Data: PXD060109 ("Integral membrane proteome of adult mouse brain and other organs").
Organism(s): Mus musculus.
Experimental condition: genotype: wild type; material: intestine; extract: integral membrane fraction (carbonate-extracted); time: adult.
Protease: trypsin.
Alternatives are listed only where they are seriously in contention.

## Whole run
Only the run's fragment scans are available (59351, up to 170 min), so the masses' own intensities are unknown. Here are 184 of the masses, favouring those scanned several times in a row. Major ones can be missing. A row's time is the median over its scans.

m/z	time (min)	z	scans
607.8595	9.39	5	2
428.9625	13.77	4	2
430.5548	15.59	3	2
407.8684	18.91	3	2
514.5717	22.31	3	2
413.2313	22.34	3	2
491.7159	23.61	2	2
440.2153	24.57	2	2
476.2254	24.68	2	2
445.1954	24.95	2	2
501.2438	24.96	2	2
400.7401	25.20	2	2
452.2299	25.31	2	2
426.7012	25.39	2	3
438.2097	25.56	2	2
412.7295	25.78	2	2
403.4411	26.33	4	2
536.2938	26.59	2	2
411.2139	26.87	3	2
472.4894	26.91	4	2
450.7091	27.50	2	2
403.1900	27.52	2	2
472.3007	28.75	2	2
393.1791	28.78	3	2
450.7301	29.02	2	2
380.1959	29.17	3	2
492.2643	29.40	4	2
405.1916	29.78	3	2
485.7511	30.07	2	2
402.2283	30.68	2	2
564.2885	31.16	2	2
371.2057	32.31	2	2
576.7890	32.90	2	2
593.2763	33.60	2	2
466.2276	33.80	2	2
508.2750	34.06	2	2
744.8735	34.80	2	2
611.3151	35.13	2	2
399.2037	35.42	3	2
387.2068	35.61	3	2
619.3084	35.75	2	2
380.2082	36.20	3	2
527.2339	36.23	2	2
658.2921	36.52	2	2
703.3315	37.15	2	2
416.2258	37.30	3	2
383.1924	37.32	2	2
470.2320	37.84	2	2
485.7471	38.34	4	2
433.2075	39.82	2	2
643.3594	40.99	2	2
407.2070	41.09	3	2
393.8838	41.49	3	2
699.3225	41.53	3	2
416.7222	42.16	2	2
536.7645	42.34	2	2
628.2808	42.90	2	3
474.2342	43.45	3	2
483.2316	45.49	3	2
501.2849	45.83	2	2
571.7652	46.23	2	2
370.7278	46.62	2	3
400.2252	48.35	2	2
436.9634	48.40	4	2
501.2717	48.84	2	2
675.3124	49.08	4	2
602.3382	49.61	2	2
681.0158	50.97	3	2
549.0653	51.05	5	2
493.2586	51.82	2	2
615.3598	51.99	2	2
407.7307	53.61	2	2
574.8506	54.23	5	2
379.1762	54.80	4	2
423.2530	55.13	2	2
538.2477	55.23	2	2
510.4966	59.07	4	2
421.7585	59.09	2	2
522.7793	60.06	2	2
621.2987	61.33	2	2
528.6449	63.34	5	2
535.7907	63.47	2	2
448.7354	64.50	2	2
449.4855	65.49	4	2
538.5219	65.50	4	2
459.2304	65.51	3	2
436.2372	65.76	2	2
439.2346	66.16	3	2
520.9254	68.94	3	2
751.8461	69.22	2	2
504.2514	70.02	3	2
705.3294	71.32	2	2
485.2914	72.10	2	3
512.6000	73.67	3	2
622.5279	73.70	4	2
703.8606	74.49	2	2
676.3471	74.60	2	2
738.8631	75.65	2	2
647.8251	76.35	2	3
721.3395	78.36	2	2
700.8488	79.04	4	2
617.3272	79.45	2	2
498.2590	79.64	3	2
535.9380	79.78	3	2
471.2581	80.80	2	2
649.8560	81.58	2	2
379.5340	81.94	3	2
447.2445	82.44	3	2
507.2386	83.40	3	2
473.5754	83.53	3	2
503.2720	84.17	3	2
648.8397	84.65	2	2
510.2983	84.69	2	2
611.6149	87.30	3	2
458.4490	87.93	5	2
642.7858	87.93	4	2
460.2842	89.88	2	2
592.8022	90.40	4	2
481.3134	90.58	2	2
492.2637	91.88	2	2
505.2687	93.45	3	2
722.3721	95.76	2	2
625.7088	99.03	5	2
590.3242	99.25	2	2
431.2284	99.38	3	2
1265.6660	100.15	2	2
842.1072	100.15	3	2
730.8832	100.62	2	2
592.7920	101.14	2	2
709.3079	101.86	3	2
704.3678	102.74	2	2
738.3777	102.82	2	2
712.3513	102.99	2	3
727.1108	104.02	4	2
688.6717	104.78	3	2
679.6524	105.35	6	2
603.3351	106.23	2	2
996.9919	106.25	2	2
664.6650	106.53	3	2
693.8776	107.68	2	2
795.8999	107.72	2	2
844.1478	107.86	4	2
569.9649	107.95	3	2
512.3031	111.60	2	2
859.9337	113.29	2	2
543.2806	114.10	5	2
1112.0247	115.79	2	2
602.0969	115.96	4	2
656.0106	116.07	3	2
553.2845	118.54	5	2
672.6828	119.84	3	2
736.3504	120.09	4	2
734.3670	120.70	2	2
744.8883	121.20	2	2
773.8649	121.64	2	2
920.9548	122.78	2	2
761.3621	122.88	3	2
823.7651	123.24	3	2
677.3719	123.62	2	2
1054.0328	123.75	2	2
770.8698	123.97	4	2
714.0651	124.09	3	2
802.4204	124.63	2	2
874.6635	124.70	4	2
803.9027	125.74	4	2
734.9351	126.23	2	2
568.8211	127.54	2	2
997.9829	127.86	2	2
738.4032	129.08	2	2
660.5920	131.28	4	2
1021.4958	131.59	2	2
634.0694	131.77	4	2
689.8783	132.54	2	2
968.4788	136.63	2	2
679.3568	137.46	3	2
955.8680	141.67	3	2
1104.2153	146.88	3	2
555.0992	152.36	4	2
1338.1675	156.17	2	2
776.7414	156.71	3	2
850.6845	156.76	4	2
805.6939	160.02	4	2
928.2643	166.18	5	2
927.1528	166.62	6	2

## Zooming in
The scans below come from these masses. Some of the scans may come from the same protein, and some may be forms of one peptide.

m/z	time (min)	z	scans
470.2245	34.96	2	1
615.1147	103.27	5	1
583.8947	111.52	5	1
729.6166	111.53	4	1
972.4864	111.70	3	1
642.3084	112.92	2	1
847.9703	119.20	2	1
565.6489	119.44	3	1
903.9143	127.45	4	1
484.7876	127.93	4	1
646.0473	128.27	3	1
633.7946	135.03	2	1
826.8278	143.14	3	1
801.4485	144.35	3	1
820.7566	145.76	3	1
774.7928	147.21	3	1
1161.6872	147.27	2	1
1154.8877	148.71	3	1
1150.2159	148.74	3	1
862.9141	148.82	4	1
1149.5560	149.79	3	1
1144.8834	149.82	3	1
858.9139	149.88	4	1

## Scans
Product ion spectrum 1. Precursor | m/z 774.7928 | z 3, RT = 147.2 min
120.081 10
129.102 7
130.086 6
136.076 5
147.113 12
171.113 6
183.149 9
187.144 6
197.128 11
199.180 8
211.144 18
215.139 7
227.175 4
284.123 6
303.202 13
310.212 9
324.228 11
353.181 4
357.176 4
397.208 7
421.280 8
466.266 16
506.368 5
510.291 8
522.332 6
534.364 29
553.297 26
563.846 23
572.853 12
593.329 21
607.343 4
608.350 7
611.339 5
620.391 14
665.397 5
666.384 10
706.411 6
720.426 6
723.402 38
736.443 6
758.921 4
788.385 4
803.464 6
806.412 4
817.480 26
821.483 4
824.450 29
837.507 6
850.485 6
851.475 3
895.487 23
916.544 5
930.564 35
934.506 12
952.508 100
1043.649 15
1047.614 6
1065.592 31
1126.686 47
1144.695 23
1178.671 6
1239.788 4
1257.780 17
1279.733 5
Peptide: LPLPIPGELLTLIGATGISYGVK (very strong)
Source protein: Solute carrier family 26 member 6 (Slc26a6, Q8CIW6)
Marked peaks: y1-H2O+ = 129.10, y1-NH3+ = 130.09, imm Y = 136.08, y1+ = 147.11, internal IG = 171.11, a2+ = 183.15, internal LT-CO = 187.14, internal LT-H2O = 197.13, internal LL-CO = 199.18, b2+ = 211.14, internal LT = 215.14, internal LL = 227.18, internal PGE = 284.12, y3+ = 303.20, b3+ = 324.23, internal IPGE = 397.21, b4+ = 421.28, y4+ = 466.27, a5+ = 506.37, internal PGELL = 510.29, b5+ = 534.36, y5+ = 553.30, internal PIPGEL = 607.34, internal PGELLT = 611.34, y6+ = 666.38, y7+ = 723.40, b8+ = 817.48, y8+ = 824.45, y9+ = 895.49, b9+ = 930.56, y10-H2O+ = 934.51, y10+ = 952.51, b10+ = 1043.65, y21-H2O++ = 1047.61, y11+ = 1065.59, b11-H2O+ = 1126.69, b11+ = 1144.70, y12+ = 1178.67, b12+ = 1257.78, y13+ = 1279.73

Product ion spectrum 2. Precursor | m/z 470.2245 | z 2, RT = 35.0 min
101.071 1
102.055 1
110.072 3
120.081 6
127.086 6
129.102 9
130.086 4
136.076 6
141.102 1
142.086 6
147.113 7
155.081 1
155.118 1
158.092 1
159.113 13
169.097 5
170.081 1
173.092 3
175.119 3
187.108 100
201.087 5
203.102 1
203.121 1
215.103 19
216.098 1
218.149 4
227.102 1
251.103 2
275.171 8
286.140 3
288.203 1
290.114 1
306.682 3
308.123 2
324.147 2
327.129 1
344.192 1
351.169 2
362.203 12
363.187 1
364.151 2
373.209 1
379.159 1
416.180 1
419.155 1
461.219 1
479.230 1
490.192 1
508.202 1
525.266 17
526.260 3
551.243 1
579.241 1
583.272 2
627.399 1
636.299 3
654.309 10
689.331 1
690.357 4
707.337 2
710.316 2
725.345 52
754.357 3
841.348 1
Peptide: DVAEYSGAK (very strong)
Source protein: Solute carrier family 26 member 6 (Slc26a6, Q8CIW6)
Marked peaks: imm E = 102.06, y1-H2O+ = 129.10, y1-NH3+ = 130.09, imm Y = 136.08, y1+ = 147.11, y4-NH3++ = 173.09, a2+ = 187.11, internal AE = 201.09, b2+ = 215.10, internal SGA = 216.10, y2+ = 218.15, internal YS = 251.10, y3+ = 275.17, b3+ = 286.14, internal YSG-H2O = 290.11, internal YSG = 308.12, y4-H2O+ = 344.19, y4+ = 362.20, internal AEY = 364.15, internal YSGA = 379.16, p-H2O++ = 461.22, y5+ = 525.27, y6-H2O+ = 636.30, y6+ = 654.31, y7-H2O+ = 707.34, y7+ = 725.35

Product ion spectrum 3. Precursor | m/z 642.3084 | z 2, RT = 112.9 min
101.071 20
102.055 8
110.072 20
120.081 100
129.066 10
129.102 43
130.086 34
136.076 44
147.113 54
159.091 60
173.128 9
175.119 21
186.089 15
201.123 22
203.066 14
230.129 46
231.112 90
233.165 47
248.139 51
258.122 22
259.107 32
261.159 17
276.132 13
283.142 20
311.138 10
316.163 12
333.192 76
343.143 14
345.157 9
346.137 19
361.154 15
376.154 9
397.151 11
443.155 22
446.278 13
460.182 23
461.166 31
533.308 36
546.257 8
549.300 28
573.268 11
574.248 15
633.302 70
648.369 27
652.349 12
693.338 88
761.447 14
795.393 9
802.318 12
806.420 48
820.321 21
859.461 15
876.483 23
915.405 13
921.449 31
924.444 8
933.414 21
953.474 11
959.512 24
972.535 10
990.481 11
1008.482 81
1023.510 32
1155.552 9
Peptide: QFSDIC(cam)SLWK (very strong)
Source protein: Solute carrier family 26 member 6 (Slc26a6, Q8CIW6)
Marked peaks: a1+ = 101.07, imm F = 120.08, y1-H2O+ = 129.10, y1-NH3+ = 130.09, y1+ = 147.11, imm W = 159.09, internal SL-CO = 173.13, internal SL = 201.12, internal SD = 203.07, a2+ = 248.14, b2-H2O+ = 258.12, b2-NH3+ = 259.11, b2+ = 276.13, y2-NH3+ = 316.16, y2+ = 333.19, internal IC(cam)S-H2O = 343.14, b3-H2O+ = 345.16, b3-NH3+ = 346.14, internal IC(cam)S = 361.15, y3+ = 446.28, b4-H2O+ = 460.18, b4-NH3+ = 461.17, y4+ = 533.31, b5-H2O+ = 573.27, b5-NH3+ = 574.25, p-H2O++ = 633.30, y5+ = 693.34, y6+ = 806.42, b7-H2O+ = 820.32, y7+ = 921.45, b8-H2O+ = 933.41, y8+ = 1008.48, y9+ = 1155.55

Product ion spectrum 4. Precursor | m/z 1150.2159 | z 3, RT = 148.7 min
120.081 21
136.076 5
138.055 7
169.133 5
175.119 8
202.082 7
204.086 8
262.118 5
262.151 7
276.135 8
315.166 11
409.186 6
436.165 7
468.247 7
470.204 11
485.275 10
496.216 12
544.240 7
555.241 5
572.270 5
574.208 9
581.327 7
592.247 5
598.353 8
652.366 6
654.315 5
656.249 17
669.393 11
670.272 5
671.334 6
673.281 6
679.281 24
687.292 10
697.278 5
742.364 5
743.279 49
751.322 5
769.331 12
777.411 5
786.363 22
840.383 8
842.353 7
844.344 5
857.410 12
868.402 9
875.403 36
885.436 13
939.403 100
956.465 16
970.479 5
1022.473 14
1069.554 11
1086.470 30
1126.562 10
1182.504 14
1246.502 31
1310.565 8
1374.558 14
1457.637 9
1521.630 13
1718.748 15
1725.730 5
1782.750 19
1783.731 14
Peptide: VDSNQELVALGLSNLIGGFFQC(cam)FPVSC(cam)SM(ox)SR (very strong)
Source protein: Solute carrier family 26 member 6 (Slc26a6, Q8CIW6)
Marked peaks: imm F = 120.08, y1+ = 175.12, internal SN = 202.08, internal GGF = 262.12, y2+ = 262.15, internal FQ = 276.14, internal LSN = 315.17, y3+ = 409.19, internal FQC(cam) = 436.17, y8++ = 470.20, y4+ = 496.22, b5+ = 544.24, y5-CH4SO+ = 592.25, y5+ = 656.25, b6+ = 673.28, y6-CH4SO+ = 679.28, y6+ = 743.28, b7-NH3+ = 769.33, b7+ = 786.36, y7+ = 842.35, b8-NH3+ = 868.40, y8-CH4SO+ = 875.40, b8+ = 885.44, y8+ = 939.40, b9+ = 956.47, y9-CH4SO+ = 1022.47, b10+ = 1069.55, y9+ = 1086.47, b11+ = 1126.56, y10-CH4SO+ = 1182.50, y10+ = 1246.50, y11-CH4SO+ = 1310.57, y11+ = 1374.56, y12-CH4SO+ = 1457.64, y12+ = 1521.63, y15-CH4SO+ = 1718.75, y14+ = 1725.73, y15+ = 1782.75

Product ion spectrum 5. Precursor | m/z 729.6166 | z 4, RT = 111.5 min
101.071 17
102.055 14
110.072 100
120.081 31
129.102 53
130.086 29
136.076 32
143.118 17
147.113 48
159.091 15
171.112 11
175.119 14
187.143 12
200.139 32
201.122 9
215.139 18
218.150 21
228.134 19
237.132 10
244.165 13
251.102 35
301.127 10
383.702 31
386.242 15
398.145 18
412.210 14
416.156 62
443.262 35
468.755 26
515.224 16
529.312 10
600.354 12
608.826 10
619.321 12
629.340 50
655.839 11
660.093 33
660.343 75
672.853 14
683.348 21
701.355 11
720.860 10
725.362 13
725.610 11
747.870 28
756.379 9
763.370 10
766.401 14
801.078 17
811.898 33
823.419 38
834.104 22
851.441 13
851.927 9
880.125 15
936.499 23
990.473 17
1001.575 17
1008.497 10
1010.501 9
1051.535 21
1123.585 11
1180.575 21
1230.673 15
Peptide: DYHVERPLLNQEQLEDLGHWGPAAK (very strong)
Source protein: Solute carrier family 26 member 6 (Slc26a6, Q8CIW6)
Marked peaks: imm Q = 101.07, imm E = 102.06, imm H = 110.07, y1-H2O+ = 129.10, y1-NH3+ = 130.09, imm Y = 136.08, internal LG-CO = 143.12, y1+ = 147.11, imm W = 159.09, internal LG = 171.11, y2-H2O+ = 200.14, y2-NH3+ = 201.12, y2+ = 218.15, internal LN = 228.13, internal HV = 237.13, a2+ = 251.10, internal YH = 301.13, y7++ = 383.70, y4+ = 386.24, b3-H2O+ = 398.15, y8++ = 412.21, b3+ = 416.16, y5+ = 443.26, y9++ = 468.76, b4+ = 515.22, b10++ = 619.32, y6+ = 629.34, y23++++ = 660.09, y23++++ isotope = 660.34, b11++ = 683.35, p-NH3++++ = 725.36, p-NH3++++ isotope = 725.61, b12++ = 747.87, y7+ = 766.40, y21+++ = 801.08, b13++ = 811.90, y8+ = 823.42, y22+++ = 834.10, y9+ = 936.50, b16++ = 990.47, b8+ = 1010.50, y10+ = 1051.54, b9+ = 1123.59, y11+ = 1180.58

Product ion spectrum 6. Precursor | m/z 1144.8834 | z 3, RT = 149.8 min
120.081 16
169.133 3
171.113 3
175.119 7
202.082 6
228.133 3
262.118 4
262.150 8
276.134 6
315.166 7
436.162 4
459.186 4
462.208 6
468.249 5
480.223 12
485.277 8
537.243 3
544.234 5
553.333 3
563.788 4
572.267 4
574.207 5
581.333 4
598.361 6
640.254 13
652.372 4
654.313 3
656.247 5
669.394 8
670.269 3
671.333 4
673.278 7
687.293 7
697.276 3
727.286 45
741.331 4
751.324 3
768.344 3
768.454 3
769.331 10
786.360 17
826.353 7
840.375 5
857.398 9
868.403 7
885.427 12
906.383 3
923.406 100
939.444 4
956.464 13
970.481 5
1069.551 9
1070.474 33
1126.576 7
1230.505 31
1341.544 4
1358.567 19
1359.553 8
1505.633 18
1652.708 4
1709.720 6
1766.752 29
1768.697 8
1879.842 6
Relative to scan 4, the neutral mass is about 16.00 Da lighter. Shared peaks include that scan's b6+, b7+, b8+, b9+, b10+, b11+, y1+ and y2+. Shifted by that mass: scan 4's y4+ to 480.22, y5+ to 640.25, y6+ to 727.29, y7+ to 826.35, y8+ to 923.41.
Peptide: VDSNQELVALGLSNLIGGFFQC(cam)FPVSC(cam)SMSR (very strong)
Source protein: Solute carrier family 26 member 6 (Slc26a6, Q8CIW6)
Marked peaks: imm F = 120.08, internal VA = 171.11, y1+ = 175.12, internal SN = 202.08, internal NL = 228.13, internal GGF = 262.12, y2+ = 262.15, internal FQ = 276.13, internal LSN = 315.17, internal FQC(cam) = 436.16, internal SNQE = 459.19, y8++ = 462.21, y4+ = 480.22, b5+ = 544.23, y5+ = 640.25, b6-NH3+ = 656.25, b6+ = 673.28, y6+ = 727.29, b7-H2O+ = 768.34, b7-NH3+ = 769.33, b7+ = 786.36, y7+ = 826.35, b8-NH3+ = 868.40, b8+ = 885.43, y8-NH3+ = 906.38, y8+ = 923.41, b9-NH3+ = 939.44, b9+ = 956.46, b10+ = 1069.55, y9+ = 1070.47, b11+ = 1126.58, y10+ = 1230.51, y11-NH3+ = 1341.54, y11+ = 1358.57, y12+ = 1505.63, y13+ = 1652.71, y14+ = 1709.72, y15+ = 1766.75, y16+ = 1879.84

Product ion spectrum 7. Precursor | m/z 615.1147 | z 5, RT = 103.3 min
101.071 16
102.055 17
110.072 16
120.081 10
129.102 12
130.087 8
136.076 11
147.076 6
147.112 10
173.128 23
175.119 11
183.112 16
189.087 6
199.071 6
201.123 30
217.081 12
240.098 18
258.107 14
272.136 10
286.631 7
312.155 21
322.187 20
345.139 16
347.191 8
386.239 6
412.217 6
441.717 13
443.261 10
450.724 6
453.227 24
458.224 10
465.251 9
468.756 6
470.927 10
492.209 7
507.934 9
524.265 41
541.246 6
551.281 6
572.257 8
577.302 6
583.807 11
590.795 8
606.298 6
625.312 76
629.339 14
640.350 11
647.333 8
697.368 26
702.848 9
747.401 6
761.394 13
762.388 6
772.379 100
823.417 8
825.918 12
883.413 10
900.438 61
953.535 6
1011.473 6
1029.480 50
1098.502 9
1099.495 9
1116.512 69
Compared with scan 5, this peptide measures about 156.10 Da heavier. The peaks in common include that scan's y1+, y4+, y5+, y6+, y8+, y8++ and y9++. Shifted by that mass, divided by the ion's charge: that scan's b3+ to 572.26 (b4+ here), b10++ to 697.37 (b11++ here), b11++ to 761.39 (b12++ here), b12++ to 825.92 (b13++ here).
Peptide: RDYHVERPLLNQEQLEDLGHWGPAAK (very strong)
Source protein: Solute carrier family 26 member 6 (Slc26a6, Q8CIW6)
Marked peaks: imm Q = 101.07, imm E = 102.06, imm H = 110.07, y1-H2O+ = 129.10, y1-NH3+ = 130.09, imm Y = 136.08, y1+ = 147.11, y2-NH3+ = 201.12, b2+ = 272.14, b4++ = 286.63, y4+ = 386.24, y8++ = 412.22, y5+ = 443.26, b11+++ = 465.25, y9++ = 468.76, b12+++ = 507.93, b4+ = 572.26, b9++ = 583.81, y11++ = 590.80, y6+ = 629.34, b10++ = 640.35, y12++ = 647.33, b11++ = 697.37, y13-NH3++ = 702.85, b12++ = 761.39, y8+ = 823.42, b13++ = 825.92

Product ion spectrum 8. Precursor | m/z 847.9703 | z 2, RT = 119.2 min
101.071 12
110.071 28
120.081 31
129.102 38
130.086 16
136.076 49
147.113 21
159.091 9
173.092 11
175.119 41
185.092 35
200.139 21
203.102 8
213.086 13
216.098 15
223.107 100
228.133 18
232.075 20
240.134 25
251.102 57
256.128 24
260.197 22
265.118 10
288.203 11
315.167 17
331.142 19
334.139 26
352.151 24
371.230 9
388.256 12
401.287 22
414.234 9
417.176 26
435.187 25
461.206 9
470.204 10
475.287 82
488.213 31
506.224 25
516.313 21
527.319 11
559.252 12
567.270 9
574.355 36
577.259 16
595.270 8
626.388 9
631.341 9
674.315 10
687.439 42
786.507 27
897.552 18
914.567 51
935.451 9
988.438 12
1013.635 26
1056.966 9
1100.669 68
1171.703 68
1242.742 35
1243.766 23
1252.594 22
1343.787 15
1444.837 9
Peptide: SYTTAASVQVLVSQLK (very strong)
Source protein: Solute carrier family 26 member 6 (Slc26a6, Q8CIW6)
Marked peaks: imm Q = 101.07, y1-H2O+ = 129.10, y1-NH3+ = 130.09, imm Y = 136.08, y1+ = 147.11, internal TA = 173.09, internal TT-H2O = 185.09, internal VQ-CO = 200.14, internal TT = 203.10, internal SQ = 216.10, a2+ = 223.11, internal VQ = 228.13, b2+ = 251.10, y2+ = 260.20, internal YT = 265.12, internal SVQ = 315.17, b3-H2O+ = 334.14, b3+ = 352.15, y3-NH3+ = 371.23, y3+ = 388.26, internal SVQV = 414.23, b4-H2O+ = 435.19, y4+ = 475.29, b5-H2O+ = 506.22, y5+ = 574.36, b6-H2O+ = 577.26, b6+ = 595.27, y6+ = 687.44, y7+ = 786.51, y8+ = 914.57, y9+ = 1013.64, y10+ = 1100.67, y11+ = 1171.70, y12+ = 1242.74, y13+ = 1343.79, y14+ = 1444.84

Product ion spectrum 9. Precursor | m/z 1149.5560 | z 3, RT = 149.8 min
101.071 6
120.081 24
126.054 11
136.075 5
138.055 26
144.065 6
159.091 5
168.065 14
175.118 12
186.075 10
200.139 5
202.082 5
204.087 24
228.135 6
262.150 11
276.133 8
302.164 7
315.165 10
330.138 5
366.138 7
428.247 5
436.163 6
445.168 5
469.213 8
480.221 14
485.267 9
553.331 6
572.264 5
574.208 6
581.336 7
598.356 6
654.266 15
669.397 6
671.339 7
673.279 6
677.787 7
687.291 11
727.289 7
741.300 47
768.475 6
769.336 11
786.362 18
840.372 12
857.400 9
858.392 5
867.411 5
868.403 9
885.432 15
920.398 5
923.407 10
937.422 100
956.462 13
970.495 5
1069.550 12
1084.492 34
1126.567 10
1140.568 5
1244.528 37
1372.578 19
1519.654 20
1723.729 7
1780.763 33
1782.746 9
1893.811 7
Compared with scan 6, the neutral mass is about 14.02 Da heavier. Recurring here: that scan's b7+, b8+, b9+, b10+, b11+, y1+, y2+ and y4+. Shifted by that mass, divided by the ion's charge: scan 6's y5+ to 654.27, y6+ to 741.30, y7+ to 840.37, y8+ to 937.42, y8++ to 469.21.
Peptide: VDSNQELVALGLSNLIGGFFQC(cam)FPVSC(pam)SMSR (moderate)
Source protein: Solute carrier family 26 member 6 (Slc26a6, Q8CIW6), if the peptide is right
Marked peaks: imm Q = 101.07, imm F = 120.08, y1+ = 175.12, internal NL-CO = 200.14, internal SN = 202.08, internal NL = 228.14, y2+ = 262.15, internal FQ = 276.13, internal LSN = 315.17, internal SNQ = 330.14, internal LSNL = 428.25, internal FQC(cam) = 436.16, internal DSNQ = 445.17, y8++ = 469.21, y4+ = 480.22, y5+ = 654.27, b6+ = 673.28, y11-H2O++ = 677.79, y6+ = 741.30, b7-NH3+ = 769.34, b7+ = 786.36, y7+ = 840.37, b8-H2O+ = 867.41, b8-NH3+ = 868.40, b8+ = 885.43, y8-NH3+ = 920.40, y8+ = 937.42, b9+ = 956.46, b10+ = 1069.55, y9+ = 1084.49, b11+ = 1126.57, y10+ = 1244.53, y11+ = 1372.58, y12+ = 1519.65, y14+ = 1723.73, y15+ = 1780.76, y16+ = 1893.81

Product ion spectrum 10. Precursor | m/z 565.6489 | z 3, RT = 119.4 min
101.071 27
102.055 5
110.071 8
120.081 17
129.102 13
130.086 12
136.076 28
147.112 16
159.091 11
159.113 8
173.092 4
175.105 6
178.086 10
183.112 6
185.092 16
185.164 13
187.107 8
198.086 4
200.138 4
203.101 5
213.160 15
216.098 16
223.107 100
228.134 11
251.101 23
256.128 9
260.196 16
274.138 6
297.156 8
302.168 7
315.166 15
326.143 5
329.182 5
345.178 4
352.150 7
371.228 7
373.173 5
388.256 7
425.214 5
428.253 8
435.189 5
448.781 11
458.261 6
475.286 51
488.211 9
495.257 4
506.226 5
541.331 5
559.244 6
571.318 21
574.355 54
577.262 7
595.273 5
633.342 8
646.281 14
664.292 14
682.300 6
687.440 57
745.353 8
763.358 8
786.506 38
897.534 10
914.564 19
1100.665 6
Same neutral mass as scan 8, at another charge and at about the same time. Recurring here: scan 8's y2+, y3+, y4+, y5+, y6+, y7+, y8+ and y10+.
Peptide: SYTTAASVQVLVSQLK (very strong)
Source protein: Solute carrier family 26 member 6 (Slc26a6, Q8CIW6)
Marked peaks: imm Q = 101.07, y1-H2O+ = 129.10, y1-NH3+ = 130.09, imm Y = 136.08, y1+ = 147.11, internal SV-CO = 159.11, internal TA = 173.09, internal TT-CO = 175.11, internal TT-H2O = 185.09, internal VL-CO = 185.16, internal SV = 187.11, internal SQ-H2O = 198.09, internal VQ-CO = 200.14, internal TT = 203.10, internal VL = 213.16, internal SQ = 216.10, a2+ = 223.11, internal VQ = 228.13, b2+ = 251.10, internal TTA-H2O = 256.13, y2+ = 260.20, internal TTA = 274.14, internal SVQ-H2O = 297.16, internal SVQ = 315.17, internal SQL = 329.18, internal TTAA = 345.18, b3+ = 352.15, y3-NH3+ = 371.23, y3+ = 388.26, internal LVSQ = 428.25, b4-H2O+ = 435.19, y8-H2O++ = 448.78, y4-NH3+ = 458.26, y4+ = 475.29, b5-H2O+ = 506.23, y5+ = 574.36, b6-H2O+ = 577.26, b6+ = 595.27, b7-H2O+ = 664.29, b7+ = 682.30, y6+ = 687.44, b8-H2O+ = 763.36, y7+ = 786.51, y8-NH3+ = 897.53, y8+ = 914.56, y10+ = 1100.67

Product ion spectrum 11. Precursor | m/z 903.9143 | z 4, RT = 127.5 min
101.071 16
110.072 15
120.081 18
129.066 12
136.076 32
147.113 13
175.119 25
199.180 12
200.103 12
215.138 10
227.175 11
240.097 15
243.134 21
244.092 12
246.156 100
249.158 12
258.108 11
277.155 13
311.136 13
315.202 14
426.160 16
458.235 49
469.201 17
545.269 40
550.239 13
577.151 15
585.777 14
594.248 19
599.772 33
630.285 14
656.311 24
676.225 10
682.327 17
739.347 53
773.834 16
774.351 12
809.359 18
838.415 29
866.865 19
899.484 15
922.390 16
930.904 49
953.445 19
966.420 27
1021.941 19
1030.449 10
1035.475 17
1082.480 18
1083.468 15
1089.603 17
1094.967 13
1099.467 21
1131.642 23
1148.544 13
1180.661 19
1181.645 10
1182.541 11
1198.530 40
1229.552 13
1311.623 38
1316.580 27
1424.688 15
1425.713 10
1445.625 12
Peptide: no reliable match

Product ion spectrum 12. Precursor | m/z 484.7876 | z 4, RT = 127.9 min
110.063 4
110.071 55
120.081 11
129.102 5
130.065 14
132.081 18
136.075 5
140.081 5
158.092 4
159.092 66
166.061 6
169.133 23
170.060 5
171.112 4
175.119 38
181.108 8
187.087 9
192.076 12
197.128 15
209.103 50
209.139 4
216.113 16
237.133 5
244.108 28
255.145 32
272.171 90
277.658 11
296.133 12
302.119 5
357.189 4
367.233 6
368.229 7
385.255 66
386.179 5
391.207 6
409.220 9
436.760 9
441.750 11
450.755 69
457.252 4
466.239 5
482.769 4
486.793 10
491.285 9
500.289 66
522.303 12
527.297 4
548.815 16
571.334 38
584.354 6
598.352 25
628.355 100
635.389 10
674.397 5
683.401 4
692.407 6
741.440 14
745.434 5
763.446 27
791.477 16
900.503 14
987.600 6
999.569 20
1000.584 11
Peptide: AHSLLLQHVPVLGWLPR (very strong)
Source protein: Solute carrier family 26 member 6 (Slc26a6, Q8CIW6)
Marked peaks: imm H = 110.07, y1-NH3+ = 158.09, imm W = 159.09, internal VP-CO = 169.13, internal LG = 171.11, y1+ = 175.12, a2+ = 181.11, internal VP = 197.13, b2+ = 209.10, internal HV-CO = 209.14, internal GW-CO = 216.11, internal HV = 237.13, internal GW = 244.11, y2-NH3+ = 255.15, y2+ = 272.17, y4-NH3++ = 277.66, b3+ = 296.13, internal LGW = 357.19, internal PVLG = 367.23, y3-NH3+ = 368.23, y3+ = 385.26, b4-H2O+ = 391.21, b4+ = 409.22, b8-H2O++ = 441.75, b8++ = 450.76, b9-H2O++ = 491.29, b9++ = 500.29, b5+ = 522.30, b10++ = 548.82, y4+ = 571.33, b11++ = 598.35, y5+ = 628.36, b6+ = 635.39, b13-H2O++ = 674.40, b13++ = 683.40, y6+ = 741.44, b7-H2O+ = 745.43, b7+ = 763.45, b8+ = 900.50, b9+ = 999.57

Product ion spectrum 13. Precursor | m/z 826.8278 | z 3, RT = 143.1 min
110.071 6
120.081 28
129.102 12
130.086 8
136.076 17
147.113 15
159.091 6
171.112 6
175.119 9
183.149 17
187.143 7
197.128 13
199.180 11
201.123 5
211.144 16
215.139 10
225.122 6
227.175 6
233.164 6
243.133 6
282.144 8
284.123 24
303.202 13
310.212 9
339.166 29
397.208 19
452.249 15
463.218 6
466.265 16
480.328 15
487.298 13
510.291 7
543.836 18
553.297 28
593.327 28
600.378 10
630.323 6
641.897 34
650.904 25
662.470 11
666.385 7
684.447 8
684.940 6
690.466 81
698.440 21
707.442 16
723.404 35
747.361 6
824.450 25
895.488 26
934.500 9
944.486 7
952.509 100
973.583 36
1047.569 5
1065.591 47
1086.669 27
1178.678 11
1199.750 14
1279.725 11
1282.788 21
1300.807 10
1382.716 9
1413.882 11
Relative to scan 1, this peptide measures about 156.10 Da heavier. Recurring here: that scan's y6+, y7+, y8+, y9+, y10+, y11+, y12+ and y13+. Shifted by that mass: that scan's b3+ to 480.33 (b4+ here), b5+ to 690.47 (b6+ here), b8+ to 973.58 (b9+ here), b9+ to 1086.67 (b10+ here), b10+ to 1199.75 (b11+ here).
Peptide: RLPLPIPGELLTLIGATGISYGVK (very strong)
Source protein: Solute carrier family 26 member 6 (Slc26a6, Q8CIW6)
Marked peaks: y1-H2O+ = 129.10, y1-NH3+ = 130.09, imm Y = 136.08, y1+ = 147.11, internal IG = 171.11, b3-H2O++ = 175.12, internal LP-CO = 183.15, internal LT-CO = 187.14, internal LT-H2O = 197.13, internal LL-CO = 199.18, internal IS = 201.12, internal LP = 211.14, internal LT = 215.14, y4-NH3++ = 225.12, internal LL = 227.18, internal EL = 243.13, internal PGE = 284.12, y3+ = 303.20, internal IPGE = 397.21, y4+ = 466.27, b4+ = 480.33, b9++ = 487.30, internal PGELL = 510.29, b10++ = 543.84, y5+ = 553.30, b11++ = 600.38, b12-H2O++ = 641.90, b12++ = 650.90, a6+ = 662.47, y6+ = 666.39, b6+ = 690.47, b13-H2O++ = 698.44, b13++ = 707.44, y7+ = 723.40, y8+ = 824.45, y9+ = 895.49, y10-H2O+ = 934.50, y10+ = 952.51, b9+ = 973.58, y11+ = 1065.59, b10+ = 1086.67, y12+ = 1178.68, b11+ = 1199.75, y13+ = 1279.73, b12-H2O+ = 1282.79, b12+ = 1300.81, b13+ = 1413.88

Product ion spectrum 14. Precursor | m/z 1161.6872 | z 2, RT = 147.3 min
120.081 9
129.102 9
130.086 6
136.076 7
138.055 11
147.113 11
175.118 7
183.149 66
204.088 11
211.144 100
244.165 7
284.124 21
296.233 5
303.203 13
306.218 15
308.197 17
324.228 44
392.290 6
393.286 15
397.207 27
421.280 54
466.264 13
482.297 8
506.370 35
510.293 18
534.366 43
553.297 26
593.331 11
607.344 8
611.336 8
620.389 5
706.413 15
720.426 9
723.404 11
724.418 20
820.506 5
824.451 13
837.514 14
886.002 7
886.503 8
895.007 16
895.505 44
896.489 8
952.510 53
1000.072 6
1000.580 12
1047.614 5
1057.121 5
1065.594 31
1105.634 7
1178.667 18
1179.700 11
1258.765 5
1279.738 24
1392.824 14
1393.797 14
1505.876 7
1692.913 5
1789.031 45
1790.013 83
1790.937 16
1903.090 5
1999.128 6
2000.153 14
Same neutral mass as scan 1, at another charge and at about the same time. Recurring here: scan 1's y3+, y4+, y5+, y7+, y8+, y10+, y11+ and y12+.
Peptide: LPLPIPGELLTLIGATGISYGVK (very strong)
Source protein: Solute carrier family 26 member 6 (Slc26a6, Q8CIW6)
Marked peaks: y1-H2O+ = 129.10, y1-NH3+ = 130.09, imm Y = 136.08, y1+ = 147.11, a2+ = 183.15, b2+ = 211.14, internal PGE = 284.12, a3+ = 296.23, y3+ = 303.20, b3-H2O+ = 306.22, internal PLP = 308.20, b3+ = 324.23, a4+ = 393.29, internal IPGE = 397.21, b4+ = 421.28, y4+ = 466.26, a5+ = 506.37, internal PGELL = 510.29, b5+ = 534.37, y5+ = 553.30, internal PIPGEL = 607.34, internal PGELLT = 611.34, y7+ = 723.40, y8+ = 824.45, y18-H2O++ = 886.00, y18-NH3++ = 886.50, y18++ = 895.01, y10+ = 952.51, y20++ = 1000.07, y20++ isotope = 1000.58, y21-H2O++ = 1047.61, y11+ = 1065.59, y12+ = 1178.67, y20+ = 1999.13

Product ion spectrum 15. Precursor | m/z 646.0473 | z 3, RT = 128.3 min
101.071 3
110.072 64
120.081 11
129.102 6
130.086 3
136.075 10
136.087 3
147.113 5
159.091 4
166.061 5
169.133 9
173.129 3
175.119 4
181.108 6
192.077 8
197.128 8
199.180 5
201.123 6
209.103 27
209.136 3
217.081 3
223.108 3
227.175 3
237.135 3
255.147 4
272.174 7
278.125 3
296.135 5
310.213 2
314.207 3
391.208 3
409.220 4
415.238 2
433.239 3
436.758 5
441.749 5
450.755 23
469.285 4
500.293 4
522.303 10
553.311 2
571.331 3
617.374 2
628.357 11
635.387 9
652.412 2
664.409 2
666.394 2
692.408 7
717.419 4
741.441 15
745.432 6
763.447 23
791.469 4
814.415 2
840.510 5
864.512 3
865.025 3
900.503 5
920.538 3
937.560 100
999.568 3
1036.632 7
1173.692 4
Same neutral mass as scan 12, in a different charge state and at about the same time. The peaks in common include that scan's b8++, b9+, b9++, y1+, y2+, y4+, y5+ and y6+.
Peptide: AHSLLLQHVPVLGWLPR (very strong)
Source protein: Solute carrier family 26 member 6 (Slc26a6, Q8CIW6)
Marked peaks: imm Q = 101.07, imm H = 110.07, imm W = 159.09, internal VP-CO = 169.13, internal SL-CO = 173.13, y1+ = 175.12, a2+ = 181.11, internal VP = 197.13, internal LL-CO = 199.18, internal SL = 201.12, b2+ = 209.10, internal LL = 227.18, internal HV = 237.14, y2-NH3+ = 255.15, y2+ = 272.17, b3-H2O+ = 278.13, b3+ = 296.14, internal PVL = 310.21, internal SLL = 314.21, b4-H2O+ = 391.21, b4+ = 409.22, b8-H2O++ = 441.75, b8++ = 450.76, y8++ = 469.29, b9++ = 500.29, b5+ = 522.30, internal PVLGW = 553.31, y4+ = 571.33, b6-H2O+ = 617.37, y5+ = 628.36, b6+ = 635.39, internal PVLGWL = 666.39, y6+ = 741.44, b7-H2O+ = 745.43, b7+ = 763.45, y7+ = 840.51, y15++ = 864.51, b8+ = 900.50, y8-NH3+ = 920.54, y8+ = 937.56, b9+ = 999.57, y9+ = 1036.63, y10+ = 1173.69

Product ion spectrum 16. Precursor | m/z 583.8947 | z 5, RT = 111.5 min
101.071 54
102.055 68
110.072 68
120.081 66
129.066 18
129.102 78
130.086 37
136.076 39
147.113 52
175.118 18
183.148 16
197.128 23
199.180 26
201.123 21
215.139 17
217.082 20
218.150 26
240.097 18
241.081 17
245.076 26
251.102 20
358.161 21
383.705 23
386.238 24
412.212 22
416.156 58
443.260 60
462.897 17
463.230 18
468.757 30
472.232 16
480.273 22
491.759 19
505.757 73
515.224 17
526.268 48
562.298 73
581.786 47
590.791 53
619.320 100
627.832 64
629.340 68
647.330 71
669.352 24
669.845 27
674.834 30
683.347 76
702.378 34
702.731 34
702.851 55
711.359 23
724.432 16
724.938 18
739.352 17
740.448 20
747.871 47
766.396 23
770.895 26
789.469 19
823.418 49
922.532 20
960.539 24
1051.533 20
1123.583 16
The same neutral mass as scan 5, in a different charge state and at about the same time. Recurring here: that scan's y5+, y6+, y7+, y7++, y8+, y8++, y9++ and y10+.
Peptide: DYHVERPLLNQEQLEDLGHWGPAAK (very strong)
Source protein: Solute carrier family 26 member 6 (Slc26a6, Q8CIW6)
Marked peaks: imm Q = 101.07, imm E = 102.06, imm H = 110.07, y1-H2O+ = 129.10, y1-NH3+ = 130.09, imm Y = 136.08, y1+ = 147.11, y2-NH3+ = 201.12, internal ED-CO = 217.08, y2+ = 218.15, internal ED = 245.08, a2+ = 251.10, internal LED = 358.16, y7++ = 383.71, y4+ = 386.24, y8++ = 412.21, b3+ = 416.16, y5+ = 443.26, y9++ = 468.76, b8++ = 505.76, b4+ = 515.22, y10++ = 526.27, b9++ = 562.30, y11-H2O++ = 581.79, y11++ = 590.79, b10++ = 619.32, y6+ = 629.34, y12++ = 647.33, b11-NH3++ = 674.83, b11++ = 683.35, y13-NH3++ = 702.85, y13++ = 711.36, b12-NH3++ = 739.35, b12++ = 747.87, y7+ = 766.40, y8+ = 823.42, y10+ = 1051.53, b9+ = 1123.58

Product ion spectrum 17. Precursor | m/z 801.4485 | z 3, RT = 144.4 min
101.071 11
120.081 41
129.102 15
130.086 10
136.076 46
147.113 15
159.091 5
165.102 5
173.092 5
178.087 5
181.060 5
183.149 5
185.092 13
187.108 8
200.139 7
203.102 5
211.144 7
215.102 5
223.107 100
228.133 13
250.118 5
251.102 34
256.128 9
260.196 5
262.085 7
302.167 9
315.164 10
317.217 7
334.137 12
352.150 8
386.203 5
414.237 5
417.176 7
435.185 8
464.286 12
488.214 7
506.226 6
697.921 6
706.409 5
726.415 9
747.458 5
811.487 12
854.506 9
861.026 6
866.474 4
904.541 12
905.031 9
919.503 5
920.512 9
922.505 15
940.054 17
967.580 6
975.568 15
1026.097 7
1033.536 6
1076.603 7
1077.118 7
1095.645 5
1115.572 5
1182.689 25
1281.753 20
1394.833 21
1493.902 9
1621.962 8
Against scan 8, this peptide measures about 707.40 Da heavier. The peaks in common include scan 8's b2+, b3+, y1+ and y2+. Moved by the same mass: scan 8's y3+ to 1095.65 (y9+ here), y4+ to 1182.69 (y10+ here), y5+ to 1281.75 (y11+ here), y6+ to 1394.83 (y12+ here), y7+ to 1493.90 (y13+ here).
Peptide: SYTTAASVQVLVSQLKYVFGIK (very strong)
Source protein: Solute carrier family 26 member 6 (Slc26a6, Q8CIW6)
Marked peaks: imm Q = 101.07, imm F = 120.08, y1-H2O+ = 129.10, y1-NH3+ = 130.09, imm Y = 136.08, y1+ = 147.11, internal TA = 173.09, internal TT-H2O = 185.09, internal SV = 187.11, internal VQ-CO = 200.14, internal TT = 203.10, a2+ = 223.11, internal VQ = 228.13, b2+ = 251.10, y2+ = 260.20, internal SVQ = 315.16, y3+ = 317.22, b3-H2O+ = 334.14, b3+ = 352.15, internal ASVQ = 386.20, b4-H2O+ = 435.19, y4+ = 464.29, b5-H2O+ = 506.23, y12++ = 697.92, y6+ = 726.42, y13++ = 747.46, y14++ = 811.49, y7+ = 854.51, y15++ = 861.03, y16++ = 904.54, y17++ = 940.05, y18++ = 975.57, y19++ = 1026.10, y9+ = 1095.65, y10+ = 1182.69, y11+ = 1281.75, y12+ = 1394.83, y13+ = 1493.90, y14+ = 1621.96

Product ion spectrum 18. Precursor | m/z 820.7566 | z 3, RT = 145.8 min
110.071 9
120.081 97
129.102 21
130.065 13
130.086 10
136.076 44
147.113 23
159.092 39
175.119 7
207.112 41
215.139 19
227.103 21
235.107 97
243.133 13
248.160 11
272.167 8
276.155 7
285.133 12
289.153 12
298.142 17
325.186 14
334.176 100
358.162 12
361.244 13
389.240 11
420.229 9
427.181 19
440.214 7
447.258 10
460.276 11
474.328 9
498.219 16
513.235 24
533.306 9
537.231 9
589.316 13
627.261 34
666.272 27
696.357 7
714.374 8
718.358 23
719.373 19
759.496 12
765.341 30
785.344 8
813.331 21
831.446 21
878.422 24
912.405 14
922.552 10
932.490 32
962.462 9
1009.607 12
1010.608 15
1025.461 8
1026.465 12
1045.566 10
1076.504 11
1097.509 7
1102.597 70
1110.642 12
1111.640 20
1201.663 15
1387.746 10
Peptide: SFVIPEAEAEWVGLTLEEALEK (very strong)
Source protein: Large ribosomal subunit protein bL28m (Mrpl28, Q9D1B9)
Marked peaks: imm F = 120.08, y1-H2O+ = 129.10, y1-NH3+ = 130.09, y1+ = 147.11, imm W = 159.09, a2+ = 207.11, internal LT = 215.14, internal PE = 227.10, b2+ = 235.11, internal LE = 243.13, y2+ = 276.16, internal PEA = 298.14, b3+ = 334.18, y3+ = 389.24, internal PEAE = 427.18, b4+ = 447.26, y4+ = 460.28, internal PEAEA = 498.22, y5+ = 589.32, internal PEAEAE = 627.26, y6+ = 718.36, y7+ = 831.45, y8+ = 932.49, y9+ = 1045.57, y10+ = 1102.60, y11+ = 1201.66, y12+ = 1387.75

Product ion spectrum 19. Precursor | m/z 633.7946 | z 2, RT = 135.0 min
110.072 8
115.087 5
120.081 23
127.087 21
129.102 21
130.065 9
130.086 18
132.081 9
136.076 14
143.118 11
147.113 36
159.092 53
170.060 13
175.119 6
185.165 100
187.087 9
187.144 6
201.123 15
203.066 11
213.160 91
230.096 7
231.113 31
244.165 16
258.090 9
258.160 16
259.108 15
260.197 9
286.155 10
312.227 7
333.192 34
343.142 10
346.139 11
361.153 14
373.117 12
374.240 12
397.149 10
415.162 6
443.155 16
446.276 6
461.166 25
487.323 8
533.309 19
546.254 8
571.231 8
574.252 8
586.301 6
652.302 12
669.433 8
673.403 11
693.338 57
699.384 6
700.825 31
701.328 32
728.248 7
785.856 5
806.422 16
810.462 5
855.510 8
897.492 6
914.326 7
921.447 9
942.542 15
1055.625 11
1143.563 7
Relative to scan 3, the neutral mass is about 17.03 Da lighter. Shared peaks include scan 3's y1+, y2+, y3+, y4+, y5+, y6+ and y7+. Moved by the same mass: that scan's b2+ to 259.11.
Peptide: (pyro)-QFSDIC(cam)SLWK (very strong)
Source protein: Solute carrier family 26 member 6 (Slc26a6, Q8CIW6)
Marked peaks: imm F = 120.08, y1-H2O+ = 129.10, y1-NH3+ = 130.09, y1+ = 147.11, imm W = 159.09, a2+ = 231.11, b2+ = 259.11, y2+ = 333.19, internal IC(cam)S-H2O = 343.14, b3+ = 346.14, internal IC(cam)S = 361.15, b4-H2O+ = 443.16, y3+ = 446.28, b4+ = 461.17, y4+ = 533.31, a5+ = 546.25, b5+ = 574.25, y5+ = 693.34, y6+ = 806.42, y7+ = 921.45
Probably mixed in: VLVWPC(cam)DMSHWLNLK/3 at m/z 633.32, with b2+ = 213.16, y2+ = 260.20, b3+ = 312.23, y3+ = 374.24, y4+ = 487.32, y5+ = 673.40, y6+ = 810.46, y7+ = 897.49, y9+ = 1143.56

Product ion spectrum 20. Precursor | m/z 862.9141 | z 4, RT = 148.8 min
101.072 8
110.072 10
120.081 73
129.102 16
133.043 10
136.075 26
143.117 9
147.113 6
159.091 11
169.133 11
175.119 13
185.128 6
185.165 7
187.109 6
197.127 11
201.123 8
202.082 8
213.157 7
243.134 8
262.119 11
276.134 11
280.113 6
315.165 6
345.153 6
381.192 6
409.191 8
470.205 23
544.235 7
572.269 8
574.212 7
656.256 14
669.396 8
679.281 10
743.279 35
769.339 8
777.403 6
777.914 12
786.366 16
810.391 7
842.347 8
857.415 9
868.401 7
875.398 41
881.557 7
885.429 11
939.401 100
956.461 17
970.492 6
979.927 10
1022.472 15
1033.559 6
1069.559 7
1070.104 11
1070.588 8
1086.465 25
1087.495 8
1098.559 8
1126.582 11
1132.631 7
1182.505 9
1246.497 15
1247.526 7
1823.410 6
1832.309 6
The same neutral mass as scan 4, in a different charge state and at about the same time. Recurring here: scan 4's y3+, y5+, y6+, y7+, y8+, y8++, y9+ and y10+.
Peptide: VDSNQELVALGLSNLIGGFFQC(cam)FPVSC(cam)SM(ox)SR (strong)
Source protein: Solute carrier family 26 member 6 (Slc26a6, Q8CIW6)
Marked peaks: imm Q = 101.07, imm F = 120.08, imm C(cam) = 133.04, internal PV-CO = 169.13, y1+ = 175.12, internal AL = 185.13, a2+ = 187.11, internal PV = 197.13, internal LS = 201.12, internal SN = 202.08, internal EL = 243.13, internal GGF = 262.12, internal FQ = 276.13, internal LSN = 315.17, y3+ = 409.19, y8++ = 470.21, b5+ = 544.24, y5+ = 656.26, y11-NH3++ = 679.28, y6+ = 743.28, b7-NH3+ = 769.34, b7+ = 786.37, y7+ = 842.35, b8-NH3+ = 868.40, y8-CH4SO+ = 875.40, b8+ = 885.43, y8+ = 939.40, b9+ = 956.46, y9-CH4SO+ = 1022.47, b10+ = 1069.56, y9+ = 1086.47, b11+ = 1126.58, y10-CH4SO+ = 1182.51, y10+ = 1246.50

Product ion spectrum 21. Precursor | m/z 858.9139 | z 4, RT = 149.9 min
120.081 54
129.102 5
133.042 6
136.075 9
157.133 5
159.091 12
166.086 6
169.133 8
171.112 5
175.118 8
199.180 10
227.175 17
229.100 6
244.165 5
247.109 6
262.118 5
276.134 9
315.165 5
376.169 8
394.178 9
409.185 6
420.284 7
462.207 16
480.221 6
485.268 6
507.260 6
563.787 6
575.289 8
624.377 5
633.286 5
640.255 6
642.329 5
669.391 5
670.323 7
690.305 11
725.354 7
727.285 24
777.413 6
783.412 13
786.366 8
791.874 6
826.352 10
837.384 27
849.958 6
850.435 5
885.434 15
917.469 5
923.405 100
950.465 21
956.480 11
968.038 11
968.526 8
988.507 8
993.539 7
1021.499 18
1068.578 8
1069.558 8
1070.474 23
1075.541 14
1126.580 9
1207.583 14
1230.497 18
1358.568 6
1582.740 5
Same neutral mass as scan 6, at another charge and at about the same time. The peaks in common include scan 6's y5+, y6+, y7+, y8+, y8++, y9+, y10+ and y11+.
Peptide: VDSNQELVALGLSNLIGGFFQC(cam)FPVSC(cam)SMSR (strong)
Source protein: Solute carrier family 26 member 6 (Slc26a6, Q8CIW6)
Marked peaks: imm F = 120.08, imm C(cam) = 133.04, internal VA = 171.11, y1+ = 175.12, internal LI-CO = 199.18, internal LI = 227.18, internal GGF = 262.12, internal FQ = 276.13, internal LSN = 315.17, y3-NH3+ = 376.17, internal GGFF = 409.19, y8++ = 462.21, y4+ = 480.22, y5+ = 640.26, y6+ = 727.29, b7+ = 786.37, y7+ = 826.35, b8+ = 885.43, y8+ = 923.41, b9+ = 956.48, b10+ = 1069.56, y9+ = 1070.47, b11+ = 1126.58, y10+ = 1230.50, y11+ = 1358.57

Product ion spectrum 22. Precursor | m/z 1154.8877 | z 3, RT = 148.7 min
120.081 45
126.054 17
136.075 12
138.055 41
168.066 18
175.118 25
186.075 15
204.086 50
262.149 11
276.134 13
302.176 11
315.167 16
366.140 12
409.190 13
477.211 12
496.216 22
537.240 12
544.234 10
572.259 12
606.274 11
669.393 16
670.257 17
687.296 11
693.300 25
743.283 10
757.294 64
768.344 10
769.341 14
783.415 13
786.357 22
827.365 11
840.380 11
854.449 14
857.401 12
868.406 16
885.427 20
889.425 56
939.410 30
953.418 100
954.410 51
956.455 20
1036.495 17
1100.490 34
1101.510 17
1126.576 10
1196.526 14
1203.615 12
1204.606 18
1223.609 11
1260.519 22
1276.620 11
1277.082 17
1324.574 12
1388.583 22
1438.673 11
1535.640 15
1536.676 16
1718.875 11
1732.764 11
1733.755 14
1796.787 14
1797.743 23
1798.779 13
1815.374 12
Compared with scan 20, the neutral mass is about 14.01 Da heavier. Shared peaks include that scan's b5+, b7+, b8+, b9+, b11+, y1+ and y3+. Moved by the same mass, divided by the ion's charge: that scan's y5+ to 670.26, y6+ to 757.29, y8+ to 953.42, y8++ to 477.21, y9+ to 1100.49.
Peptide: VDSNQELVALGLSNLIGGFFQC(cam)FPVSC(pam)SM(ox)SR (strong)
Source protein: Solute carrier family 26 member 6 (Slc26a6, Q8CIW6)
Marked peaks: imm F = 120.08, y1+ = 175.12, y2+ = 262.15, internal FQ = 276.13, internal LSN = 315.17, y3+ = 409.19, y8++ = 477.21, y4+ = 496.22, b5+ = 544.23, y5+ = 670.26, y6-CH4SO+ = 693.30, y6+ = 757.29, b7-H2O+ = 768.34, b7-NH3+ = 769.34, b7+ = 786.36, b8-NH3+ = 868.41, b8+ = 885.43, y8+ = 953.42, b9+ = 956.46, y9+ = 1100.49, b11+ = 1126.58, y10+ = 1260.52, y11-CH4SO+ = 1324.57, y11+ = 1388.58, y12+ = 1535.64, y15+ = 1796.79

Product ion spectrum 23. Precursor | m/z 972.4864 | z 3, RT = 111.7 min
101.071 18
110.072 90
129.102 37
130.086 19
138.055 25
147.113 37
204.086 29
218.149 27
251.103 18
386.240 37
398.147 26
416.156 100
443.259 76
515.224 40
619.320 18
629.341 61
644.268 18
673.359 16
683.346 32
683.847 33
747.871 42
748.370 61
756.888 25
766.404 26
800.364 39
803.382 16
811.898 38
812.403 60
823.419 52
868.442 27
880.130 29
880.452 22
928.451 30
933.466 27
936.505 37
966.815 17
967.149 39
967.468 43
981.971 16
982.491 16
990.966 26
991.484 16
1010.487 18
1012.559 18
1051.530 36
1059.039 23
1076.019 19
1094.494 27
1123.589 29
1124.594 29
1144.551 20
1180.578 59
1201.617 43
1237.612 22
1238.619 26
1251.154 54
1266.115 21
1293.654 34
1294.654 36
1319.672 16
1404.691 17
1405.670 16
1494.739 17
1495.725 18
The same neutral mass as scan 5, at another charge and at about the same time. Shared peaks include scan 5's y4+, y5+, y6+, y7+, y8+, y9+, y10+ and y11+.
Peptide: DYHVERPLLNQEQLEDLGHWGPAAK (very strong)
Source protein: Solute carrier family 26 member 6 (Slc26a6, Q8CIW6)
Marked peaks: imm Q = 101.07, imm H = 110.07, y1-H2O+ = 129.10, y1-NH3+ = 130.09, y1+ = 147.11, y2+ = 218.15, a2+ = 251.10, y4+ = 386.24, b3-H2O+ = 398.15, b3+ = 416.16, y5+ = 443.26, b4+ = 515.22, b10++ = 619.32, y6+ = 629.34, b5+ = 644.27, b11++ = 683.35, b11++ isotope = 683.85, b12++ = 747.87, b12++ isotope = 748.37, y7+ = 766.40, b6+ = 800.36, b13-NH3++ = 803.38, b13++ = 811.90, b13++ isotope = 812.40, y8+ = 823.42, b14++ = 868.44, y9+ = 936.51, p-NH3+++ = 966.82, p-NH3+++ isotope = 967.15, b16-NH3++ = 981.97, y10+ = 1051.53, b9+ = 1123.59, b9+ isotope = 1124.59, y11+ = 1180.58, y12+ = 1293.65, y12+ isotope = 1294.65, y13-NH3+ = 1404.69, b12+ = 1494.74

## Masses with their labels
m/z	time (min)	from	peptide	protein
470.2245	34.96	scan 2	DVAEYSGAK	Slc26a6
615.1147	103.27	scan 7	RDYHVERPLLNQEQLEDLGHWGPAAK	Slc26a6
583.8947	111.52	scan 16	DYHVERPLLNQEQLEDLGHWGPAAK	Slc26a6
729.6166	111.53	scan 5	DYHVERPLLNQEQLEDLGHWGPAAK	Slc26a6
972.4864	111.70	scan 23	DYHVERPLLNQEQLEDLGHWGPAAK	Slc26a6
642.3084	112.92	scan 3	QFSDIC(cam)SLWK	Slc26a6
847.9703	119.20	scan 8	SYTTAASVQVLVSQLK	Slc26a6
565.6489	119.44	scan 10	SYTTAASVQVLVSQLK	Slc26a6
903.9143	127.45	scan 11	unknown	-
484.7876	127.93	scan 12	AHSLLLQHVPVLGWLPR	Slc26a6
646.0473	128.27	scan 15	AHSLLLQHVPVLGWLPR	Slc26a6
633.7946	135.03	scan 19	(pyro)-QFSDIC(cam)SLWK	Slc26a6
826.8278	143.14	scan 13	RLPLPIPGELLTLIGATGISYGVK	Slc26a6
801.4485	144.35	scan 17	SYTTAASVQVLVSQLKYVFGIK	Slc26a6
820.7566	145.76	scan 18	SFVIPEAEAEWVGLTLEEALEK	Mrpl28
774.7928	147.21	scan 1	LPLPIPGELLTLIGATGISYGVK	Slc26a6
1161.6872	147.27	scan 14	LPLPIPGELLTLIGATGISYGVK	Slc26a6
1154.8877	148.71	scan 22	VDSNQELVALGLSNLIGGFFQC(cam)FPVSC(pam)SM(ox)SR	Slc26a6
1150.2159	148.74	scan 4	VDSNQELVALGLSNLIGGFFQC(cam)FPVSC(cam)SM(ox)SR	Slc26a6
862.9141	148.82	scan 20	VDSNQELVALGLSNLIGGFFQC(cam)FPVSC(cam)SM(ox)SR	Slc26a6
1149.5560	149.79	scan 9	VDSNQELVALGLSNLIGGFFQC(cam)FPVSC(pam)SMSR (uncertain)	Slc26a6, if the peptide is right
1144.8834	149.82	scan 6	VDSNQELVALGLSNLIGGFFQC(cam)FPVSC(cam)SMSR	Slc26a6
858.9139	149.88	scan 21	VDSNQELVALGLSNLIGGFFQC(cam)FPVSC(cam)SMSR	Slc26a6

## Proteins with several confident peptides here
- Scans 1, 2, 3, 4, 5, 6, 7, 8, 10, 12, 13, 14, 15, 16, 17, 19, 20, 21, 22 and 23: 10 peptides of Solute carrier family 26 member 6 (Slc26a6, Q8CIW6). These scans cover residues 29-54, 69-85, 218-239, 291-314, 375-405, 460-469 and 528-536 of its 758 residues. Scan 9 may belong here too.